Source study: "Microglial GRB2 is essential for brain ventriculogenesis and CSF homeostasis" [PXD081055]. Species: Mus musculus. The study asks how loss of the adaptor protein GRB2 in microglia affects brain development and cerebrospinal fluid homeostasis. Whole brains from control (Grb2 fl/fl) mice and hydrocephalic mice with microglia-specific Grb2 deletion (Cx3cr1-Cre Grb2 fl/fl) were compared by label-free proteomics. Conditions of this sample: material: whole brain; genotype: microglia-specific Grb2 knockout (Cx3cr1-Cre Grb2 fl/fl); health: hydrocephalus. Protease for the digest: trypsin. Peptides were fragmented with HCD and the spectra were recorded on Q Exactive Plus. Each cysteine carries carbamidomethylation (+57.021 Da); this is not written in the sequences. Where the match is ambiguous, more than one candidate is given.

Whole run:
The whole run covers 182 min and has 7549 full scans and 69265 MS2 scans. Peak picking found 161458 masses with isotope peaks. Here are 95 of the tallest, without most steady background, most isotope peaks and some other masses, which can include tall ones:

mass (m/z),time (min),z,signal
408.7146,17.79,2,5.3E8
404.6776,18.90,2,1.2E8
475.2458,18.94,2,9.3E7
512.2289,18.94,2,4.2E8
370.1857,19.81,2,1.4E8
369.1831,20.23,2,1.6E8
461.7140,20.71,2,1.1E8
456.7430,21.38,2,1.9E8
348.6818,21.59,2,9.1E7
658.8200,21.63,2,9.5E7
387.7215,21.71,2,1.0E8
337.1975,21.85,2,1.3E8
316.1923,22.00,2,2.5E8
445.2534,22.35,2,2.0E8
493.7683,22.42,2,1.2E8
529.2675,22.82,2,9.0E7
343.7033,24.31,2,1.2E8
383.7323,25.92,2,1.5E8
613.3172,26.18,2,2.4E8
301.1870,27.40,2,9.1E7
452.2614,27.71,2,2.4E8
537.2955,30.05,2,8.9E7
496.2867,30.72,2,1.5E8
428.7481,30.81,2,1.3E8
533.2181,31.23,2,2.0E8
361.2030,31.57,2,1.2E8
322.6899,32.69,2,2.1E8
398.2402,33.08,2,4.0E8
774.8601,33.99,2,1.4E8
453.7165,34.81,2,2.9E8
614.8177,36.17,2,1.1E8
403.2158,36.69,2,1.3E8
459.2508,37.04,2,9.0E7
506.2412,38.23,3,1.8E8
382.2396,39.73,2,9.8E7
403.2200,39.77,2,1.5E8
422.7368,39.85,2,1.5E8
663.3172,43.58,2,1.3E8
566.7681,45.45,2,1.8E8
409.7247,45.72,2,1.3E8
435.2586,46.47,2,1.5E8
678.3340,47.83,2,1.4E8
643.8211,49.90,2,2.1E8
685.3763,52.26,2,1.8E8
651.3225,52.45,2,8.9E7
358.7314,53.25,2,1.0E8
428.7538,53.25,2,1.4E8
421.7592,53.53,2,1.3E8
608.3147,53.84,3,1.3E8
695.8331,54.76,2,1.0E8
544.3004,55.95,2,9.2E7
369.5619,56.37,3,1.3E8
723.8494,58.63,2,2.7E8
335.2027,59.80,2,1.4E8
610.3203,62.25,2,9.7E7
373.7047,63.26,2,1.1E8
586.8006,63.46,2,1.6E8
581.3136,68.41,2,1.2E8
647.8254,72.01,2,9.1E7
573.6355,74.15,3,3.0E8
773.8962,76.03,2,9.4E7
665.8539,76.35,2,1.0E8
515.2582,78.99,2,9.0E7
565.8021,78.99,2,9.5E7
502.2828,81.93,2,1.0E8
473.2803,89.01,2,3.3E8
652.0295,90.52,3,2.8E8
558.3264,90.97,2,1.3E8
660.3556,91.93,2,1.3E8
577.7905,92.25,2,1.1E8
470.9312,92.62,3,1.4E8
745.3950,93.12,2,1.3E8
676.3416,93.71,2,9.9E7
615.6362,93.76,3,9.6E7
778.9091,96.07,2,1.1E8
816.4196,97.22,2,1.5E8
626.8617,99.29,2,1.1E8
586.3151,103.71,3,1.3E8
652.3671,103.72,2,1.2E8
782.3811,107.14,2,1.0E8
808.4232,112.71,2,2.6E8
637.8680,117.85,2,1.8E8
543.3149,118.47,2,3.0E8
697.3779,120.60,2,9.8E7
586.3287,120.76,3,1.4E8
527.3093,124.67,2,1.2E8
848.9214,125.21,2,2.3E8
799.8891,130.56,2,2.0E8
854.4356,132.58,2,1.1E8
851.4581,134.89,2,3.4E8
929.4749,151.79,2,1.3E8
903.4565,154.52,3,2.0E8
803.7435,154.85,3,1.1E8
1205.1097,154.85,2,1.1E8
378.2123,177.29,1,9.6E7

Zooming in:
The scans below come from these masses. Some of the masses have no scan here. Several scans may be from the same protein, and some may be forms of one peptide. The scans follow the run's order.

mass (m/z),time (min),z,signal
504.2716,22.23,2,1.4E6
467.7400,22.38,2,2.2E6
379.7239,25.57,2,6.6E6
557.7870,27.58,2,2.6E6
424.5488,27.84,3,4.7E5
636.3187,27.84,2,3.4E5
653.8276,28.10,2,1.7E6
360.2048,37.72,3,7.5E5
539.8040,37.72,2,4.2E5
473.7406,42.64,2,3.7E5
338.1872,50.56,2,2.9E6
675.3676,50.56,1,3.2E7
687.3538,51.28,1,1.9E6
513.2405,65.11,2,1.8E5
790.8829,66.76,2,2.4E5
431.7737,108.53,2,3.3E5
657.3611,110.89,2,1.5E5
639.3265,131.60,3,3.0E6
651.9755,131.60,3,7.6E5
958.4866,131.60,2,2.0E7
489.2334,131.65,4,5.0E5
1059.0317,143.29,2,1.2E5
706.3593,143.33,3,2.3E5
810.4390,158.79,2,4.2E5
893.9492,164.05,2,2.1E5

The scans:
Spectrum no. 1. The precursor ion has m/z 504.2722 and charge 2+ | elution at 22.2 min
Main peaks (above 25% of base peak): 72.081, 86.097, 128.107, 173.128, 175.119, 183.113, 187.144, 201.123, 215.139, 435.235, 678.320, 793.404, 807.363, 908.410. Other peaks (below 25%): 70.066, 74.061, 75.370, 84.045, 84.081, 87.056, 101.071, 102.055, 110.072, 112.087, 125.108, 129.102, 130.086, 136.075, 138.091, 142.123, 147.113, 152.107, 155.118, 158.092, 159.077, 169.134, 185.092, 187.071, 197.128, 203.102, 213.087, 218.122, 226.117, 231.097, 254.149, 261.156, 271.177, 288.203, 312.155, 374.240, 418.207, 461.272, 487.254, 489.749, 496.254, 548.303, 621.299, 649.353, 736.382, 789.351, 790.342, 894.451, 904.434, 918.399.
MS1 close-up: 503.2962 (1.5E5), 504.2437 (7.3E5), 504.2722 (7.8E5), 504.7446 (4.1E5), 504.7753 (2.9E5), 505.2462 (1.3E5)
Peaks accounted for: y1 = 147.11; y2 = 261.16; y3 = 374.24; y4 = 461.27; y5 = 548.30; y6 = 649.35; y7 = 736.38; y8 = 793.40; y9 = 894.45; b2 = 215.14; y1-H2O = 129.10; y1-NH3 = 130.09; b2-H2O = 197.13; b3-H2O = 254.15; a2 = 187.14; imm(T) = 74.06; imm(K-NH3) = 84.08; imm(L/I) = 86.10; imm(N) = 87.06
Top hit: LTGSTSSLNK
Match confidence: high

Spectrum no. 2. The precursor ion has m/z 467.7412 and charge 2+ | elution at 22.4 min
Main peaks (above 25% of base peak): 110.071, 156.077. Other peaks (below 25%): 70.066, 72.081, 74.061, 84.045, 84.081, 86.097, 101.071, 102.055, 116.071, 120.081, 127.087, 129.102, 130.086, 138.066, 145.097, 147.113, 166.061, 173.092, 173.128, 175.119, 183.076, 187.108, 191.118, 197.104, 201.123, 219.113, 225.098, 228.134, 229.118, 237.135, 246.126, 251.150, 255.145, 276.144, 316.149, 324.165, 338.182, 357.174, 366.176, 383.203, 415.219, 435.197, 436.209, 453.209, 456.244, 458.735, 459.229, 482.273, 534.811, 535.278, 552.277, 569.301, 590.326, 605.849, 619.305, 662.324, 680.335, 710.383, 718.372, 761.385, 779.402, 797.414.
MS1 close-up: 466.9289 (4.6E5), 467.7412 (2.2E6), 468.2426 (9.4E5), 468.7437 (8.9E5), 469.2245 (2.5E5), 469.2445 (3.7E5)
Peaks accounted for: y1 = 147.11; y6 = 710.38; y7 = 797.41; b2 = 225.10; b3 = 324.17; y1-H2O = 129.10; y1-NH3 = 130.09; y7-H2O = 779.40; a2 = 197.10; precursor-H2O^2+ = 458.74; precursor-NH3^2+ = 459.23; imm(P) = 70.07; imm(V) = 72.08; imm(K-NH3) = 84.08; imm(H) = 110.07; imm(F) = 120.08
Top hit: HSVFGYPK
Match confidence: low

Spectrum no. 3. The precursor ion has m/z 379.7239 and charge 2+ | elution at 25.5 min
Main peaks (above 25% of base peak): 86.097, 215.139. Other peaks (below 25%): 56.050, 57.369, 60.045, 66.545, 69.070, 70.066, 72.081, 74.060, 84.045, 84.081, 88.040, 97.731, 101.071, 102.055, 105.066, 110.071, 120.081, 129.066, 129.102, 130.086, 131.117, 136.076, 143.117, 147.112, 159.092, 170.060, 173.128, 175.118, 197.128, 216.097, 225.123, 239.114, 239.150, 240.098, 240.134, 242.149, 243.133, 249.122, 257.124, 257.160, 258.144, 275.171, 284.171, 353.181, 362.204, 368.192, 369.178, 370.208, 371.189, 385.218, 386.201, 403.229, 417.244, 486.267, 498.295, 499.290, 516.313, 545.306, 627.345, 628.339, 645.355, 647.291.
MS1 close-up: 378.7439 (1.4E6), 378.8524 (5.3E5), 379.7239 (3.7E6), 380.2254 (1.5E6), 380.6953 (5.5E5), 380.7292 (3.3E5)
Peaks accounted for: y1 = 147.11; y3 = 275.17; y4 = 403.23; y5 = 516.31; y6 = 645.36; b2 = 243.13; y1-H2O = 129.10; y1-NH3 = 130.09; y3-H2O = 257.16; y3-NH3 = 258.14; y4-H2O = 385.22; y4-NH3 = 386.20; y5-NH3 = 499.29; y6-H2O = 627.35; b2-H2O = 225.12; a2 = 215.14; internal AG = 129.07; internal LQ = 242.15; internal QAG = 257.12; internal ELQ-H2O = 353.18; internal LQAG = 370.21; internal ELQ = 371.19; imm(E-H2O) = 84.05; imm(K-NH3) = 84.08; imm(L/I) = 86.10; imm(Q) = 101.07; imm(E) = 102.06
Top hit: LELQAGK
Match confidence: high

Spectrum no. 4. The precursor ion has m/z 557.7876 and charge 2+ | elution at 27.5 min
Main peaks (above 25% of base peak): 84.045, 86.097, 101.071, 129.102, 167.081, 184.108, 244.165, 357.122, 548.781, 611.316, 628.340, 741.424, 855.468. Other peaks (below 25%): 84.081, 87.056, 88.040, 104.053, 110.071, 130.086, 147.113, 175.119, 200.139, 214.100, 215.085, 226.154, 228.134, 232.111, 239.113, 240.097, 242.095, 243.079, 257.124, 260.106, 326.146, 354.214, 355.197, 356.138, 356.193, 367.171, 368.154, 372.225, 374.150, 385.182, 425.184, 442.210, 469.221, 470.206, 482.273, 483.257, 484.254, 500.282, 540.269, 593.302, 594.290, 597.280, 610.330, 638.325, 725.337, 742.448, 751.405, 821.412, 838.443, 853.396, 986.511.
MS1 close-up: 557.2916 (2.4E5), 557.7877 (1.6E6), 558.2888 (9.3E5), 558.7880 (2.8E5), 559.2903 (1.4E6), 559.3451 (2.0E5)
Peaks accounted for: y1 = 147.11; y2 = 244.17; y3 = 372.23; y4 = 500.28; y5 = 628.34; y6 = 741.42; y7 = 855.47; y8 = 986.51; b2 = 260.11; b3 = 374.15; y1-H2O = 129.10; y1-NH3 = 130.09; y2-H2O = 226.15; y3-H2O = 354.21; y3-NH3 = 355.20; y4-H2O = 482.27; y4-NH3 = 483.26; y5-NH3 = 611.32; y7-NH3 = 838.44; b2-H2O = 242.10; b2-NH3 = 243.08; b3-H2O = 356.14; b3-NH3 = 357.12; b4-H2O = 469.22; b4-NH3 = 470.21; b5-H2O = 597.28; b6-H2O = 725.34; b7-H2O = 853.40; a1 = 101.07; a2 = 232.11; precursor-H2O^2+ = 548.78; internal NL-CO = 200.14; internal NL = 228.13; internal QQ = 257.12; internal NLQ = 356.19; internal QQQ = 385.18; internal NLQQ = 484.25; imm(Q-NH3) = 84.05; imm(K-NH3) = 84.08; imm(L/I) = 86.10; imm(N) = 87.06; imm(M) = 104.05
Top hit: QMNLQQQPK
Match confidence: high

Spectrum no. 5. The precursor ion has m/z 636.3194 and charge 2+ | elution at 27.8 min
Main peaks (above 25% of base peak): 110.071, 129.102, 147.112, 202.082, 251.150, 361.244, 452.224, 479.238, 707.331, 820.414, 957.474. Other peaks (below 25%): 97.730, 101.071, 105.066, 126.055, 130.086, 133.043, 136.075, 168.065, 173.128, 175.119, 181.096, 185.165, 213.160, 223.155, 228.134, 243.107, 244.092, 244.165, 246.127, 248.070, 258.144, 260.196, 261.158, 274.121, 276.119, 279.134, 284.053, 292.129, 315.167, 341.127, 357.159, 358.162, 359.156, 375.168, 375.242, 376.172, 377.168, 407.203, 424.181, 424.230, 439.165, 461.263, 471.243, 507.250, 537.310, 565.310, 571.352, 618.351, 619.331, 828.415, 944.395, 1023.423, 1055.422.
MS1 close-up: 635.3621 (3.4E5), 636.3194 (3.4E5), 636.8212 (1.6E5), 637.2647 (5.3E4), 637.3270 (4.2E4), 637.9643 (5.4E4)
Peaks accounted for: y1 = 175.12; y5 = 507.25; y7 = 707.33; y8 = 820.41; y9 = 957.47; y9^2+ = 479.24; b2 = 202.08; b3 = 315.17; b4 = 452.22; b5 = 565.31; a4 = 424.23; a5 = 537.31; internal LH-CO = 223.16; internal NL = 228.13; internal LH = 251.15; internal STS = 276.12; imm(H) = 110.07
Top hit: SNLHIAESTSGR
Match confidence: high

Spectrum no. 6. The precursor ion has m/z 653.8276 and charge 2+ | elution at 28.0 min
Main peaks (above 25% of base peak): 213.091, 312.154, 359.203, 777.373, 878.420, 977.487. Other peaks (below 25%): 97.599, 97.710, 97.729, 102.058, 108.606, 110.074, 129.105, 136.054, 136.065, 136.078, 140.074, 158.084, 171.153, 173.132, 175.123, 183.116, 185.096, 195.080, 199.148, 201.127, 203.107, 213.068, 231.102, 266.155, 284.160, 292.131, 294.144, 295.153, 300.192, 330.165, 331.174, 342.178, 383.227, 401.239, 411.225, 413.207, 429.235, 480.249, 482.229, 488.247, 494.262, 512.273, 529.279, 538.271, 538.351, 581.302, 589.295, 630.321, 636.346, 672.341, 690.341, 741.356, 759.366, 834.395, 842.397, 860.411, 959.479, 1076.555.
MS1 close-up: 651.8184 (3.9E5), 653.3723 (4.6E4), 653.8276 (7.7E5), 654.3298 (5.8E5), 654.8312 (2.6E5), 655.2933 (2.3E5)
Peaks accounted for: y3 = 359.20; y4 = 488.25; y5 = 589.30; y6 = 690.34; y7 = 777.37; y8 = 878.42; y9 = 977.49; y10 = 1076.56; b3 = 330.17; b4 = 429.24; y3-NH3 = 342.18; y7-H2O = 759.37; y8-H2O = 860.41; y9-H2O = 959.48; y9-H2O^2+ = 480.25; b3-H2O = 312.15; b4-H2O = 411.23; b5-H2O = 512.27; a4 = 401.24; internal TVV = 300.19
Top hit: ETVVTSTTEPSR
Match confidence: high

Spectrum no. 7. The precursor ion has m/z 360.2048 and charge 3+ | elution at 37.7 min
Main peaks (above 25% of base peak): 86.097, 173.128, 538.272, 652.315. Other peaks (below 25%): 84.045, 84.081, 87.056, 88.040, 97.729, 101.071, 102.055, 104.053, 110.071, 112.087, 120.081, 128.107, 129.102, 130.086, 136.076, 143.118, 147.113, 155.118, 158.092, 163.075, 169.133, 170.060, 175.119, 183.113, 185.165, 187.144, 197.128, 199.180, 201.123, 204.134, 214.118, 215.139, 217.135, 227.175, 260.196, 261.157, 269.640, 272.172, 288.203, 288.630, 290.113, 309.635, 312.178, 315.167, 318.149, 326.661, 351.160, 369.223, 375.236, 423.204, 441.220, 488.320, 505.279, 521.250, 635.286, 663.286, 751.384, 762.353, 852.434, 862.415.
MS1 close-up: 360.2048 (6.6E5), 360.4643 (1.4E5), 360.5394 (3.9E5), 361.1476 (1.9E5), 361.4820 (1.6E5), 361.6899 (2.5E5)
Peaks accounted for: y1 = 175.12; y2 = 312.18; y3 = 441.22; y4 = 538.27; y4^2+ = 269.64; y5 = 652.32; y5^2+ = 326.66; y6 = 751.38; y7 = 852.43; b2 = 227.18; y1-NH3 = 158.09; y3-H2O = 423.20; y4-NH3 = 521.25; y5-NH3 = 635.29; y5-NH3^2+ = 318.15; a2 = 199.18; internal TV-CO = 173.13; internal TV-H2O = 183.11; internal LT-CO = 187.14; internal LT-H2O = 197.13; internal TV = 201.12; internal VN = 214.12; internal LT = 215.14; internal TVN = 315.17; imm(E-H2O) = 84.05; imm(L/I) = 86.10; imm(N) = 87.06; imm(E) = 102.06; imm(H) = 110.07; imm(R-NH3) = 112.09
Top hit: LLTVNPEHR
Match confidence: high

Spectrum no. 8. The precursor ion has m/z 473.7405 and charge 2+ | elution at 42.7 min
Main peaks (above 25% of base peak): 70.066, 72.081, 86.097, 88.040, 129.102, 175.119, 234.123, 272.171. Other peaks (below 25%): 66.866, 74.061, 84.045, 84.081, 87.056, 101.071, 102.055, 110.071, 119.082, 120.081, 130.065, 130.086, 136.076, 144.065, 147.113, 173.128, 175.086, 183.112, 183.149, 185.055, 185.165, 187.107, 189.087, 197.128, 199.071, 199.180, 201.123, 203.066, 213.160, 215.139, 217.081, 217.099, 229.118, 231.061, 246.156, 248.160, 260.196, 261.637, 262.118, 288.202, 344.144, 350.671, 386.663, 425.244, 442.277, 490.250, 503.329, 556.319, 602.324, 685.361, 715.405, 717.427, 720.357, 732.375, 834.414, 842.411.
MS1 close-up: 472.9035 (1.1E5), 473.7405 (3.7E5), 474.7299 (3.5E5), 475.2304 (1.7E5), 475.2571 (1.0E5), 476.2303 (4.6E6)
Peaks accounted for: y1 = 175.12; y2 = 288.20; y4 = 442.28; y5 = 556.32; y6 = 685.36; b2 = 262.12; a1 = 87.06; a2 = 234.12; imm(P) = 70.07; imm(E-H2O) = 84.05; imm(L/I) = 86.10; imm(E) = 102.06; imm(F) = 120.08
Top hit: NFENPGLR
Match confidence: high

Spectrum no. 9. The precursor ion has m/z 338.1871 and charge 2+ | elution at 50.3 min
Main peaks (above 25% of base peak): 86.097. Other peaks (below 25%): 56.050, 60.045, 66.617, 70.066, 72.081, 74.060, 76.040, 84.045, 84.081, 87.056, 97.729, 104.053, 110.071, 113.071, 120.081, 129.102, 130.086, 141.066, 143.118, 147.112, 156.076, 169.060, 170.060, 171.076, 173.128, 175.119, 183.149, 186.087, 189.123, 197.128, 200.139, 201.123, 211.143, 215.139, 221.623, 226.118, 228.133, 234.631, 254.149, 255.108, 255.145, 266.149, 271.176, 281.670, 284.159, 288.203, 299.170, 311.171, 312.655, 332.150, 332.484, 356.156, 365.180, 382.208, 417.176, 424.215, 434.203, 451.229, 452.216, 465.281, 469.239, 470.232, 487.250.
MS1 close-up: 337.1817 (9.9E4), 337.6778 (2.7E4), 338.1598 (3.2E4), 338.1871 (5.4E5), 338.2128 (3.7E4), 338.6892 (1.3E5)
Peaks accounted for: y1 = 76.04; y2 = 189.12; b2 = 186.09; b3 = 299.17; b5 = 487.25; b2-NH3 = 169.06; b4-H2O = 382.21; b5-H2O = 469.24; a3 = 271.18; internal SL-CO = 173.13; internal IT-H2O = 197.13; internal NI-CO = 200.14; internal SL = 201.12; internal IT = 215.14; internal NI = 228.13; imm(S) = 60.05; imm(T) = 74.06; imm(L/I) = 86.10; imm(N) = 87.06
Top hit: ANITSLG
Match confidence: fairly high

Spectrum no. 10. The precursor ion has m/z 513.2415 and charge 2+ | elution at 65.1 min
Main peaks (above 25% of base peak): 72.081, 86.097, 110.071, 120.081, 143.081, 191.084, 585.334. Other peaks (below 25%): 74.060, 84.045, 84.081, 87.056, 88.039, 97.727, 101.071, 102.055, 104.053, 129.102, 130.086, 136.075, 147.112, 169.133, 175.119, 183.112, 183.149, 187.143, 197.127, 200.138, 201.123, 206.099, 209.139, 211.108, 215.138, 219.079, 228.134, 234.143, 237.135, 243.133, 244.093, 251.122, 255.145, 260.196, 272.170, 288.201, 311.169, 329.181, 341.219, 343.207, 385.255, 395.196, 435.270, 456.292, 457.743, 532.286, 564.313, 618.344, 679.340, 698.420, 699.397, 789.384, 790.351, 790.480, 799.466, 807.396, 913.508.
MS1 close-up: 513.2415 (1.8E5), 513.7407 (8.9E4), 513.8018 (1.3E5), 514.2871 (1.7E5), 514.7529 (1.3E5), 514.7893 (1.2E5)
Peaks accounted for: y1 = 175.12; y2 = 288.20; y3 = 435.27; y4 = 564.31; y5 = 679.34; y6 = 807.40; b2 = 219.08; y6-H2O = 789.38; y6-H2O^2+ = 395.20; a2 = 191.08; imm(E-H2O) = 84.05; imm(L/I) = 86.10; imm(D) = 88.04; imm(Q) = 101.07; imm(E) = 102.06; imm(M) = 104.05; imm(F) = 120.08
Top hit: SMQDEFIR
Match confidence: high

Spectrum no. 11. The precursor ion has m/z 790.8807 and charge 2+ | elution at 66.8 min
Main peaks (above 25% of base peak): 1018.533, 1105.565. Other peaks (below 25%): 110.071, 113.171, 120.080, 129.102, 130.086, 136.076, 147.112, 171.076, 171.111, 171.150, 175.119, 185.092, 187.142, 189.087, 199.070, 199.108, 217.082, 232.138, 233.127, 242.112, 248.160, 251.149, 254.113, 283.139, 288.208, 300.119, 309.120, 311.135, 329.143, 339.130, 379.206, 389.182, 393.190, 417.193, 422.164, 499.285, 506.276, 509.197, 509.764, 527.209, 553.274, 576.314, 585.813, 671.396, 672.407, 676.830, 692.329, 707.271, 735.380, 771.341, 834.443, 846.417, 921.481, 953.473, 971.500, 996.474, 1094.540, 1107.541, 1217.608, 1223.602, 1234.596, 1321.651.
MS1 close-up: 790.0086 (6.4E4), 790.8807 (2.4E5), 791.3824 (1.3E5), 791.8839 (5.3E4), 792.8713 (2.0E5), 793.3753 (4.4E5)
Peaks accounted for: y1 = 175.12; y3 = 393.19; y4 = 506.28; y6 = 735.38; y7 = 834.44; y8 = 921.48; y9 = 1018.53; y9^2+ = 509.76; y10 = 1105.57; y11 = 1234.60; y12 = 1321.65; b3-H2O = 242.11; b4-H2O = 329.14; internal TS-H2O = 171.08; internal SP = 185.09; internal TS = 189.09; internal SE-H2O = 199.07; internal SE = 217.08
Top hit: GTTSESPSVTQLSMR
Match confidence: high

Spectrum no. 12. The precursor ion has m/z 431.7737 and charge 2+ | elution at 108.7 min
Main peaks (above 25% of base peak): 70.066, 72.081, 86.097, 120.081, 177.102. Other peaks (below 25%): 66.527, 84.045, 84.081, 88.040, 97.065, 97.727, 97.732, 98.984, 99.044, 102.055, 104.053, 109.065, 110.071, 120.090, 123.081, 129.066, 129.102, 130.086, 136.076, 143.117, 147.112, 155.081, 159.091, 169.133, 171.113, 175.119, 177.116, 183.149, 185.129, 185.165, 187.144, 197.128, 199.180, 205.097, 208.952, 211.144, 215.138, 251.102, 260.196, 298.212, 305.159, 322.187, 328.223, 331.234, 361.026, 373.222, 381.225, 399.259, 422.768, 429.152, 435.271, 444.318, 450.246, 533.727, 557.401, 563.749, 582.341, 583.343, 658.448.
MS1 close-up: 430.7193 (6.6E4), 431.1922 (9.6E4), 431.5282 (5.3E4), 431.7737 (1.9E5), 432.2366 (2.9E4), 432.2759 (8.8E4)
Peaks accounted for: y1 = 147.11; y2 = 260.20; y3 = 331.23; y4 = 444.32; y5 = 557.40; y6 = 658.45; b2 = 205.10; y1-H2O = 129.10; y1-NH3 = 130.09; a2 = 177.10; precursor-H2O^2+ = 422.77; internal IA = 185.13; internal TL-CO = 187.14; internal TL-H2O = 197.13; internal TL = 215.14; internal LIA = 298.21; internal TLI = 328.22; internal TLIA = 399.26; imm(K-NH3) = 84.08; imm(L/I) = 86.10; imm(F) = 120.08
Top hit: GFTLIALK
Match confidence: high

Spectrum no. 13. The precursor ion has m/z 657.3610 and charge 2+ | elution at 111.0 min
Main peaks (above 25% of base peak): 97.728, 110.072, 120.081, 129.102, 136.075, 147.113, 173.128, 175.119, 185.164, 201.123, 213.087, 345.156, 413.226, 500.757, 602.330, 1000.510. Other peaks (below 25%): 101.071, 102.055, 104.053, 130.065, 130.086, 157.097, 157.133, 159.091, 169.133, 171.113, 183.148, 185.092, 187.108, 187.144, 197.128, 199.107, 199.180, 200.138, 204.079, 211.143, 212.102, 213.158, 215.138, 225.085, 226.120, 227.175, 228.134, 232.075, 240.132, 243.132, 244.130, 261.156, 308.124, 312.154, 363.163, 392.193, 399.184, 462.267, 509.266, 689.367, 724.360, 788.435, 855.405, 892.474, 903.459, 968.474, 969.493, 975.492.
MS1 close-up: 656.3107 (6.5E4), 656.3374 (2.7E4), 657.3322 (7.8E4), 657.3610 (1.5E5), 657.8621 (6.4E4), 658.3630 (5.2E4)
Peaks accounted for: y1 = 147.11; y2 = 261.16; y3 = 392.19; y5 = 602.33; y6 = 689.37; y7 = 788.44; y8 = 903.46; y9 = 1000.51; y9^2+ = 500.76; b2 = 201.12; y1-H2O = 129.10; y1-NH3 = 130.09; y2-NH3 = 244.13; a2 = 173.13; internal PDV = 312.15; internal PDVS = 399.18; imm(M) = 104.05
Top hit: SLLPDVSPIMNK
Match confidence: high

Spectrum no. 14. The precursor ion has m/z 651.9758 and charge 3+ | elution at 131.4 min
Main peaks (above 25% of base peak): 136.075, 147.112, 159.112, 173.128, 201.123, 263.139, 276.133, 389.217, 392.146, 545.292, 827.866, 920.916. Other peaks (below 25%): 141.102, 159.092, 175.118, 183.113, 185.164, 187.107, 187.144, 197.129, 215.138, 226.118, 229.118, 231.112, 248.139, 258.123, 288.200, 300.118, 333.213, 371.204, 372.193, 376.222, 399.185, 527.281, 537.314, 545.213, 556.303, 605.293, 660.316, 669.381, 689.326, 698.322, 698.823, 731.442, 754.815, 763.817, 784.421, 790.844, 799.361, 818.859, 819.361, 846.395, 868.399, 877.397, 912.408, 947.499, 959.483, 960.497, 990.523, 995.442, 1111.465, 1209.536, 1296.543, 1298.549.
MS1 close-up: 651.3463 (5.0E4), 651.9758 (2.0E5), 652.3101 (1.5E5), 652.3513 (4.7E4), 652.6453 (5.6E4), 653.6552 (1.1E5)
Peaks accounted for: y1 = 147.11; y3 = 333.21; y5 = 545.29; y6 = 660.32; y7 = 846.40; y8 = 959.48; y12^2+ = 698.32; y14^2+ = 799.36; y15^2+ = 827.87; y16^2+ = 877.40; y17^2+ = 920.92; b2 = 201.12; b10 = 995.44; y5-H2O = 527.28; y12-H2O^2+ = 689.33; y14-NH3^2+ = 790.84; y15-H2O^2+ = 818.86; y15-NH3^2+ = 819.36; y16-H2O^2+ = 868.40; y17-NH3^2+ = 912.41; b2-H2O = 183.11; a2 = 173.13; internal SV-CO = 159.11; internal SV = 187.11; internal PDS = 300.12; internal PDSV = 399.19; imm(W) = 159.09; y12^2+ isotope = 698.82
Top hit: ISVGSDADLVIWDPDSVK with a calcium ion in place of two protons (+37.947 Da); the site is not settled
Match confidence: fairly high

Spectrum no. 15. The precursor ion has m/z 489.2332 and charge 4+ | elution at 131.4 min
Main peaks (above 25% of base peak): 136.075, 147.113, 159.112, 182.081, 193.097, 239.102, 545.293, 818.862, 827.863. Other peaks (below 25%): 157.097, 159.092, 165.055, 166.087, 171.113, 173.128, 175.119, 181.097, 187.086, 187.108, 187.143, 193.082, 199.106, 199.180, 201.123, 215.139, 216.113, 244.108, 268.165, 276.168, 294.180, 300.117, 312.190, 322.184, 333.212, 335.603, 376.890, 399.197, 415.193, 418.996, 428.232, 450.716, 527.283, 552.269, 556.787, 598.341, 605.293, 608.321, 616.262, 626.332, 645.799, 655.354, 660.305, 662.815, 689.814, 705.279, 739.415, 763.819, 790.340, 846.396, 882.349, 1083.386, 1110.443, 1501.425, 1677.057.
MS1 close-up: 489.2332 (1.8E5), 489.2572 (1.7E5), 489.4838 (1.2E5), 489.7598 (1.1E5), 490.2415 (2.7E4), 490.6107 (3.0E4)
Peaks accounted for: y1 = 147.11; y3 = 333.21; y5 = 545.29; y10^2+ = 605.29; y15^2+ = 827.86; b2 = 201.12; y5-H2O = 527.28; y12-NH3^2+ = 689.81; y15-H2O^2+ = 818.86; a2 = 173.13; internal PDS = 300.12; imm(W) = 159.09
Top hit: ISVGSDADLVIWDPDSVK and a calcium ion in place of two protons (+37.947 Da), position not fixed by the fragments
Match confidence: low

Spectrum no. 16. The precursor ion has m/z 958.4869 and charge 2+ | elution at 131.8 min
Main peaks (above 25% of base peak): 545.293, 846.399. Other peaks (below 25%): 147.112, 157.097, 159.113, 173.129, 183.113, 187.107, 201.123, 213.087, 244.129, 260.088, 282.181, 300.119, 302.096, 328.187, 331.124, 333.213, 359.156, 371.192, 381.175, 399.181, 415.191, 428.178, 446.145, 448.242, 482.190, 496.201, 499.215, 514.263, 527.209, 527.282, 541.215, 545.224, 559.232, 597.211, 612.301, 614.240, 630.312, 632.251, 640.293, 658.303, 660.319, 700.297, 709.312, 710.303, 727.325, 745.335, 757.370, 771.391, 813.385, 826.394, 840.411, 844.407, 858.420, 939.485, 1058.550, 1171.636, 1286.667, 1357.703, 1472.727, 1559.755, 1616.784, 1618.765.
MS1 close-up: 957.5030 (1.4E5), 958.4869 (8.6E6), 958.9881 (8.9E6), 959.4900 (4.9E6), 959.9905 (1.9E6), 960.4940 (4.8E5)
Against scan 14, the neutral mass is about 37.95 Da lighter. Shared peaks include that scan's b2, y1, y3, y5, y6 and y7.
Peaks accounted for: y1 = 147.11; y3 = 333.21; y4 = 448.24; y5 = 545.29; y6 = 660.32; y7 = 846.40; y9 = 1058.55; y10 = 1171.64; y11 = 1286.67; y12 = 1357.70; y13 = 1472.73; y14 = 1559.76; y15 = 1616.78; b2 = 201.12; b7 = 630.31; b8 = 745.34; b9 = 858.42; y5-H2O = 527.28; b2-H2O = 183.11; b3-H2O = 282.18; b7-H2O = 612.30; b8-H2O = 727.33; b9-H2O = 840.41; b10-H2O = 939.49; a2 = 173.13; internal VG = 157.10; internal SV-CO = 159.11; internal SV = 187.11; internal DP = 213.09; internal SVG = 244.13; internal GSD = 260.09; internal PDS = 300.12; internal DAD = 302.10; internal DLV = 328.19; internal GSDA = 331.12; internal VGSD = 359.16; internal VIWD = 514.26
Top hit: ISVGSDADLVIWDPDSVK
Match confidence: high

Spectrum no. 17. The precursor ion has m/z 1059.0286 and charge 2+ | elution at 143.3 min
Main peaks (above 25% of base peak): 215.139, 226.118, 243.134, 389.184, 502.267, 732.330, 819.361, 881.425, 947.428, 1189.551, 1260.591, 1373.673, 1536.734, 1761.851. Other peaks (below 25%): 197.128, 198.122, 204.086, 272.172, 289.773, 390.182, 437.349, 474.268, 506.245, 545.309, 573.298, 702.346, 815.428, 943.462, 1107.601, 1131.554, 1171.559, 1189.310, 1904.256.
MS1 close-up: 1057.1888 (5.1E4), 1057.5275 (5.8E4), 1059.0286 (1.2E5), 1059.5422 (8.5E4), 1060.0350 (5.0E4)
Peaks accounted for: y4 = 506.25; y6 = 732.33; y7 = 819.36; y8 = 947.43; y10 = 1189.55; y11 = 1260.59; y12 = 1373.67; y13 = 1536.73; y15 = 1761.85; y15^2+ = 881.43; b2 = 243.13; a2 = 215.14; internal PQ-CO = 198.12; internal PQ = 226.12; internal PQY = 389.18; internal IPQY = 502.27; internal PQYLAE = 702.35
Top hit: ELIPQYLAELQSPEEMAR
Match confidence: high

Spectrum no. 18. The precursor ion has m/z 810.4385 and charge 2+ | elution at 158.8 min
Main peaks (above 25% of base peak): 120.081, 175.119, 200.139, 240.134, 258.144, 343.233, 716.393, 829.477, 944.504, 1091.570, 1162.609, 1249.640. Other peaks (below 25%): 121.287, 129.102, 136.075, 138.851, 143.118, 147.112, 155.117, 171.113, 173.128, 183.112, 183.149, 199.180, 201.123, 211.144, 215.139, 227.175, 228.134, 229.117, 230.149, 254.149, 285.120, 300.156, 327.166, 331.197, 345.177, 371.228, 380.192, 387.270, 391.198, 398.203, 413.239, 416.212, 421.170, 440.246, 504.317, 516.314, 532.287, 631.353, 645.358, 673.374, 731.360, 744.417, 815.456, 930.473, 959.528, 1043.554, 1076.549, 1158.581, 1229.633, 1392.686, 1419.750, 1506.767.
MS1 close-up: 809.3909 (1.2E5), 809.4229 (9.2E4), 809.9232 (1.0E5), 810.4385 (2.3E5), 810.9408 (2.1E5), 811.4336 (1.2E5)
Peaks accounted for: y1 = 175.12; y3 = 387.27; y4 = 516.31; y5 = 645.36; y6 = 716.39; y7 = 829.48; y8 = 944.50; y9 = 1091.57; y10 = 1162.61; y11 = 1249.64; y13 = 1419.75; y14 = 1506.77; b2 = 201.12; b3 = 258.14; b4 = 371.23; b2-H2O = 183.11; b3-H2O = 240.13; b5-H2O = 440.25; a2 = 173.13; a3 = 230.15; a4 = 343.23; internal GL-CO = 143.12; internal GL = 171.11; internal DI = 229.12; internal DIA = 300.16; internal SGLS = 345.18; internal SAFD = 421.17; imm(F) = 120.08
Top hit: LSGLSAFDIAEELVR
Match confidence: high

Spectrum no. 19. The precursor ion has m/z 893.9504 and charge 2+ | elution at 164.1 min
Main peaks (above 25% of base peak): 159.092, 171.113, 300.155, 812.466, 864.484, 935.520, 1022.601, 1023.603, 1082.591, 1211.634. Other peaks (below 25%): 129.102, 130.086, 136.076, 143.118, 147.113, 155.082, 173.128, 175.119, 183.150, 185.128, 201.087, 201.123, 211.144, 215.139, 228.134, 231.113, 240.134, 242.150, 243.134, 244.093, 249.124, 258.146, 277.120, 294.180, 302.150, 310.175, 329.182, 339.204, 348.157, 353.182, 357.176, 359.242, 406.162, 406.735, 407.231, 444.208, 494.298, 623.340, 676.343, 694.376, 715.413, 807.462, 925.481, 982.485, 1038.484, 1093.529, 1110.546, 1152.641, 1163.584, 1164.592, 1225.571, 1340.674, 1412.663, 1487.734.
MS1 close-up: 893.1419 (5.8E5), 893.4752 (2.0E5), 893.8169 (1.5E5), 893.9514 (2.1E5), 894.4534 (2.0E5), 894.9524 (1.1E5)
Peaks accounted for: y1 = 147.11; y2 = 294.18; y4 = 494.30; y5 = 623.34; y6 = 694.38; y7 = 807.46; y8 = 864.48; y9 = 935.52; y10 = 1082.59; y11 = 1211.63; y12 = 1340.67; y13 = 1487.73; b2 = 171.11; b3 = 300.16; b10 = 1093.53; y1-H2O = 129.10; y1-NH3 = 130.09; a2 = 143.12; internal AGL = 242.15; internal AEF = 348.16; internal EFE = 406.16
Top hit: VAEFEEFAGLAESIFK
Match confidence: high

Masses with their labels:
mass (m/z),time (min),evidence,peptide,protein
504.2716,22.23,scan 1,LTGSTSSLNK,Exoc1
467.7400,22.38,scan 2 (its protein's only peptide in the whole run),HSVFGYPK (uncertain),"Nscme3l, if the peptide is right (rests on one peptide)"
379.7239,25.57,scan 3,LELQAGK,Prkcsh
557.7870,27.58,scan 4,QMNLQQQPK,Pak1 (or a close relative)
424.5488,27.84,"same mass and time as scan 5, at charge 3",SNLHIAESTSGR,Mrpl22
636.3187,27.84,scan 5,SNLHIAESTSGR,Mrpl22
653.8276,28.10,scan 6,ETVVTSTTEPSR,Prkcsh
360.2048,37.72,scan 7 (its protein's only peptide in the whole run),LLTVNPEHR,Stk32c (rests on one peptide)
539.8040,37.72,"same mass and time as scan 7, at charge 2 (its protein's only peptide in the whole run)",LLTVNPEHR,Stk32c (rests on one peptide)
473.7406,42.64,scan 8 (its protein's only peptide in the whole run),NFENPGLR,Smim8 (rests on one peptide)
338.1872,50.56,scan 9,ANITSLG,Dpysl2
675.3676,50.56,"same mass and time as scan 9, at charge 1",ANITSLG,Dpysl2
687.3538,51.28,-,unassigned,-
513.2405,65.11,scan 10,SMQDEFIR,Exoc1
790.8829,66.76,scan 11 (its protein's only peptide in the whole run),GTTSESPSVTQLSMR,Ncoa7 (rests on one peptide)
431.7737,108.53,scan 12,GFTLIALK,Spon1
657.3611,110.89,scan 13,SLLPDVSPIMNK,St8sia3
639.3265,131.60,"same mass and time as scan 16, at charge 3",ISVGSDADLVIWDPDSVK,Dpysl2
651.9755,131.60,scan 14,ISVGSDADLVIWDPDSVK + a calcium ion in place of two protons (+37.947 Da) (site open),Dpysl2
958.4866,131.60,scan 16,ISVGSDADLVIWDPDSVK,Dpysl2
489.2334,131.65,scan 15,ISVGSDADLVIWDPDSVK with a calcium ion in place of two protons (+37.947 Da); the site is not settled (only a guess),"Dpysl2, if the peptide is right"
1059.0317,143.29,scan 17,ELIPQYLAELQSPEEMAR,Tbcd
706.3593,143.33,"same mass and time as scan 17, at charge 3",ELIPQYLAELQSPEEMAR,Tbcd
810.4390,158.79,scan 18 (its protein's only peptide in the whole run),LSGLSAFDIAEELVR,Mbd3 (rests on one peptide)
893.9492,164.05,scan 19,VAEFEEFAGLAESIFK,Exoc1

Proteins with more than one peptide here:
- Scans 1, 10 and 19: 3 peptides of Exocyst complex component 1 (Exoc1, Q8R3S6). These scans cover residues 467-476, 675-690 and 849-856 of its 894 residues.
- Scans 3 and 6: 2 peptides of Glucosidase 2 subunit beta (Prkcsh, O08795). These scans cover residues 160-166 and 481-492 of its 521 residues.
- Scans 9, 14 and 16: 2 peptides of Dihydropyrimidinase-related protein 2 (Dpysl2, O08553). These scans cover residues 401-418 and 566-572 of its 572 residues. Scan 15 may belong here too.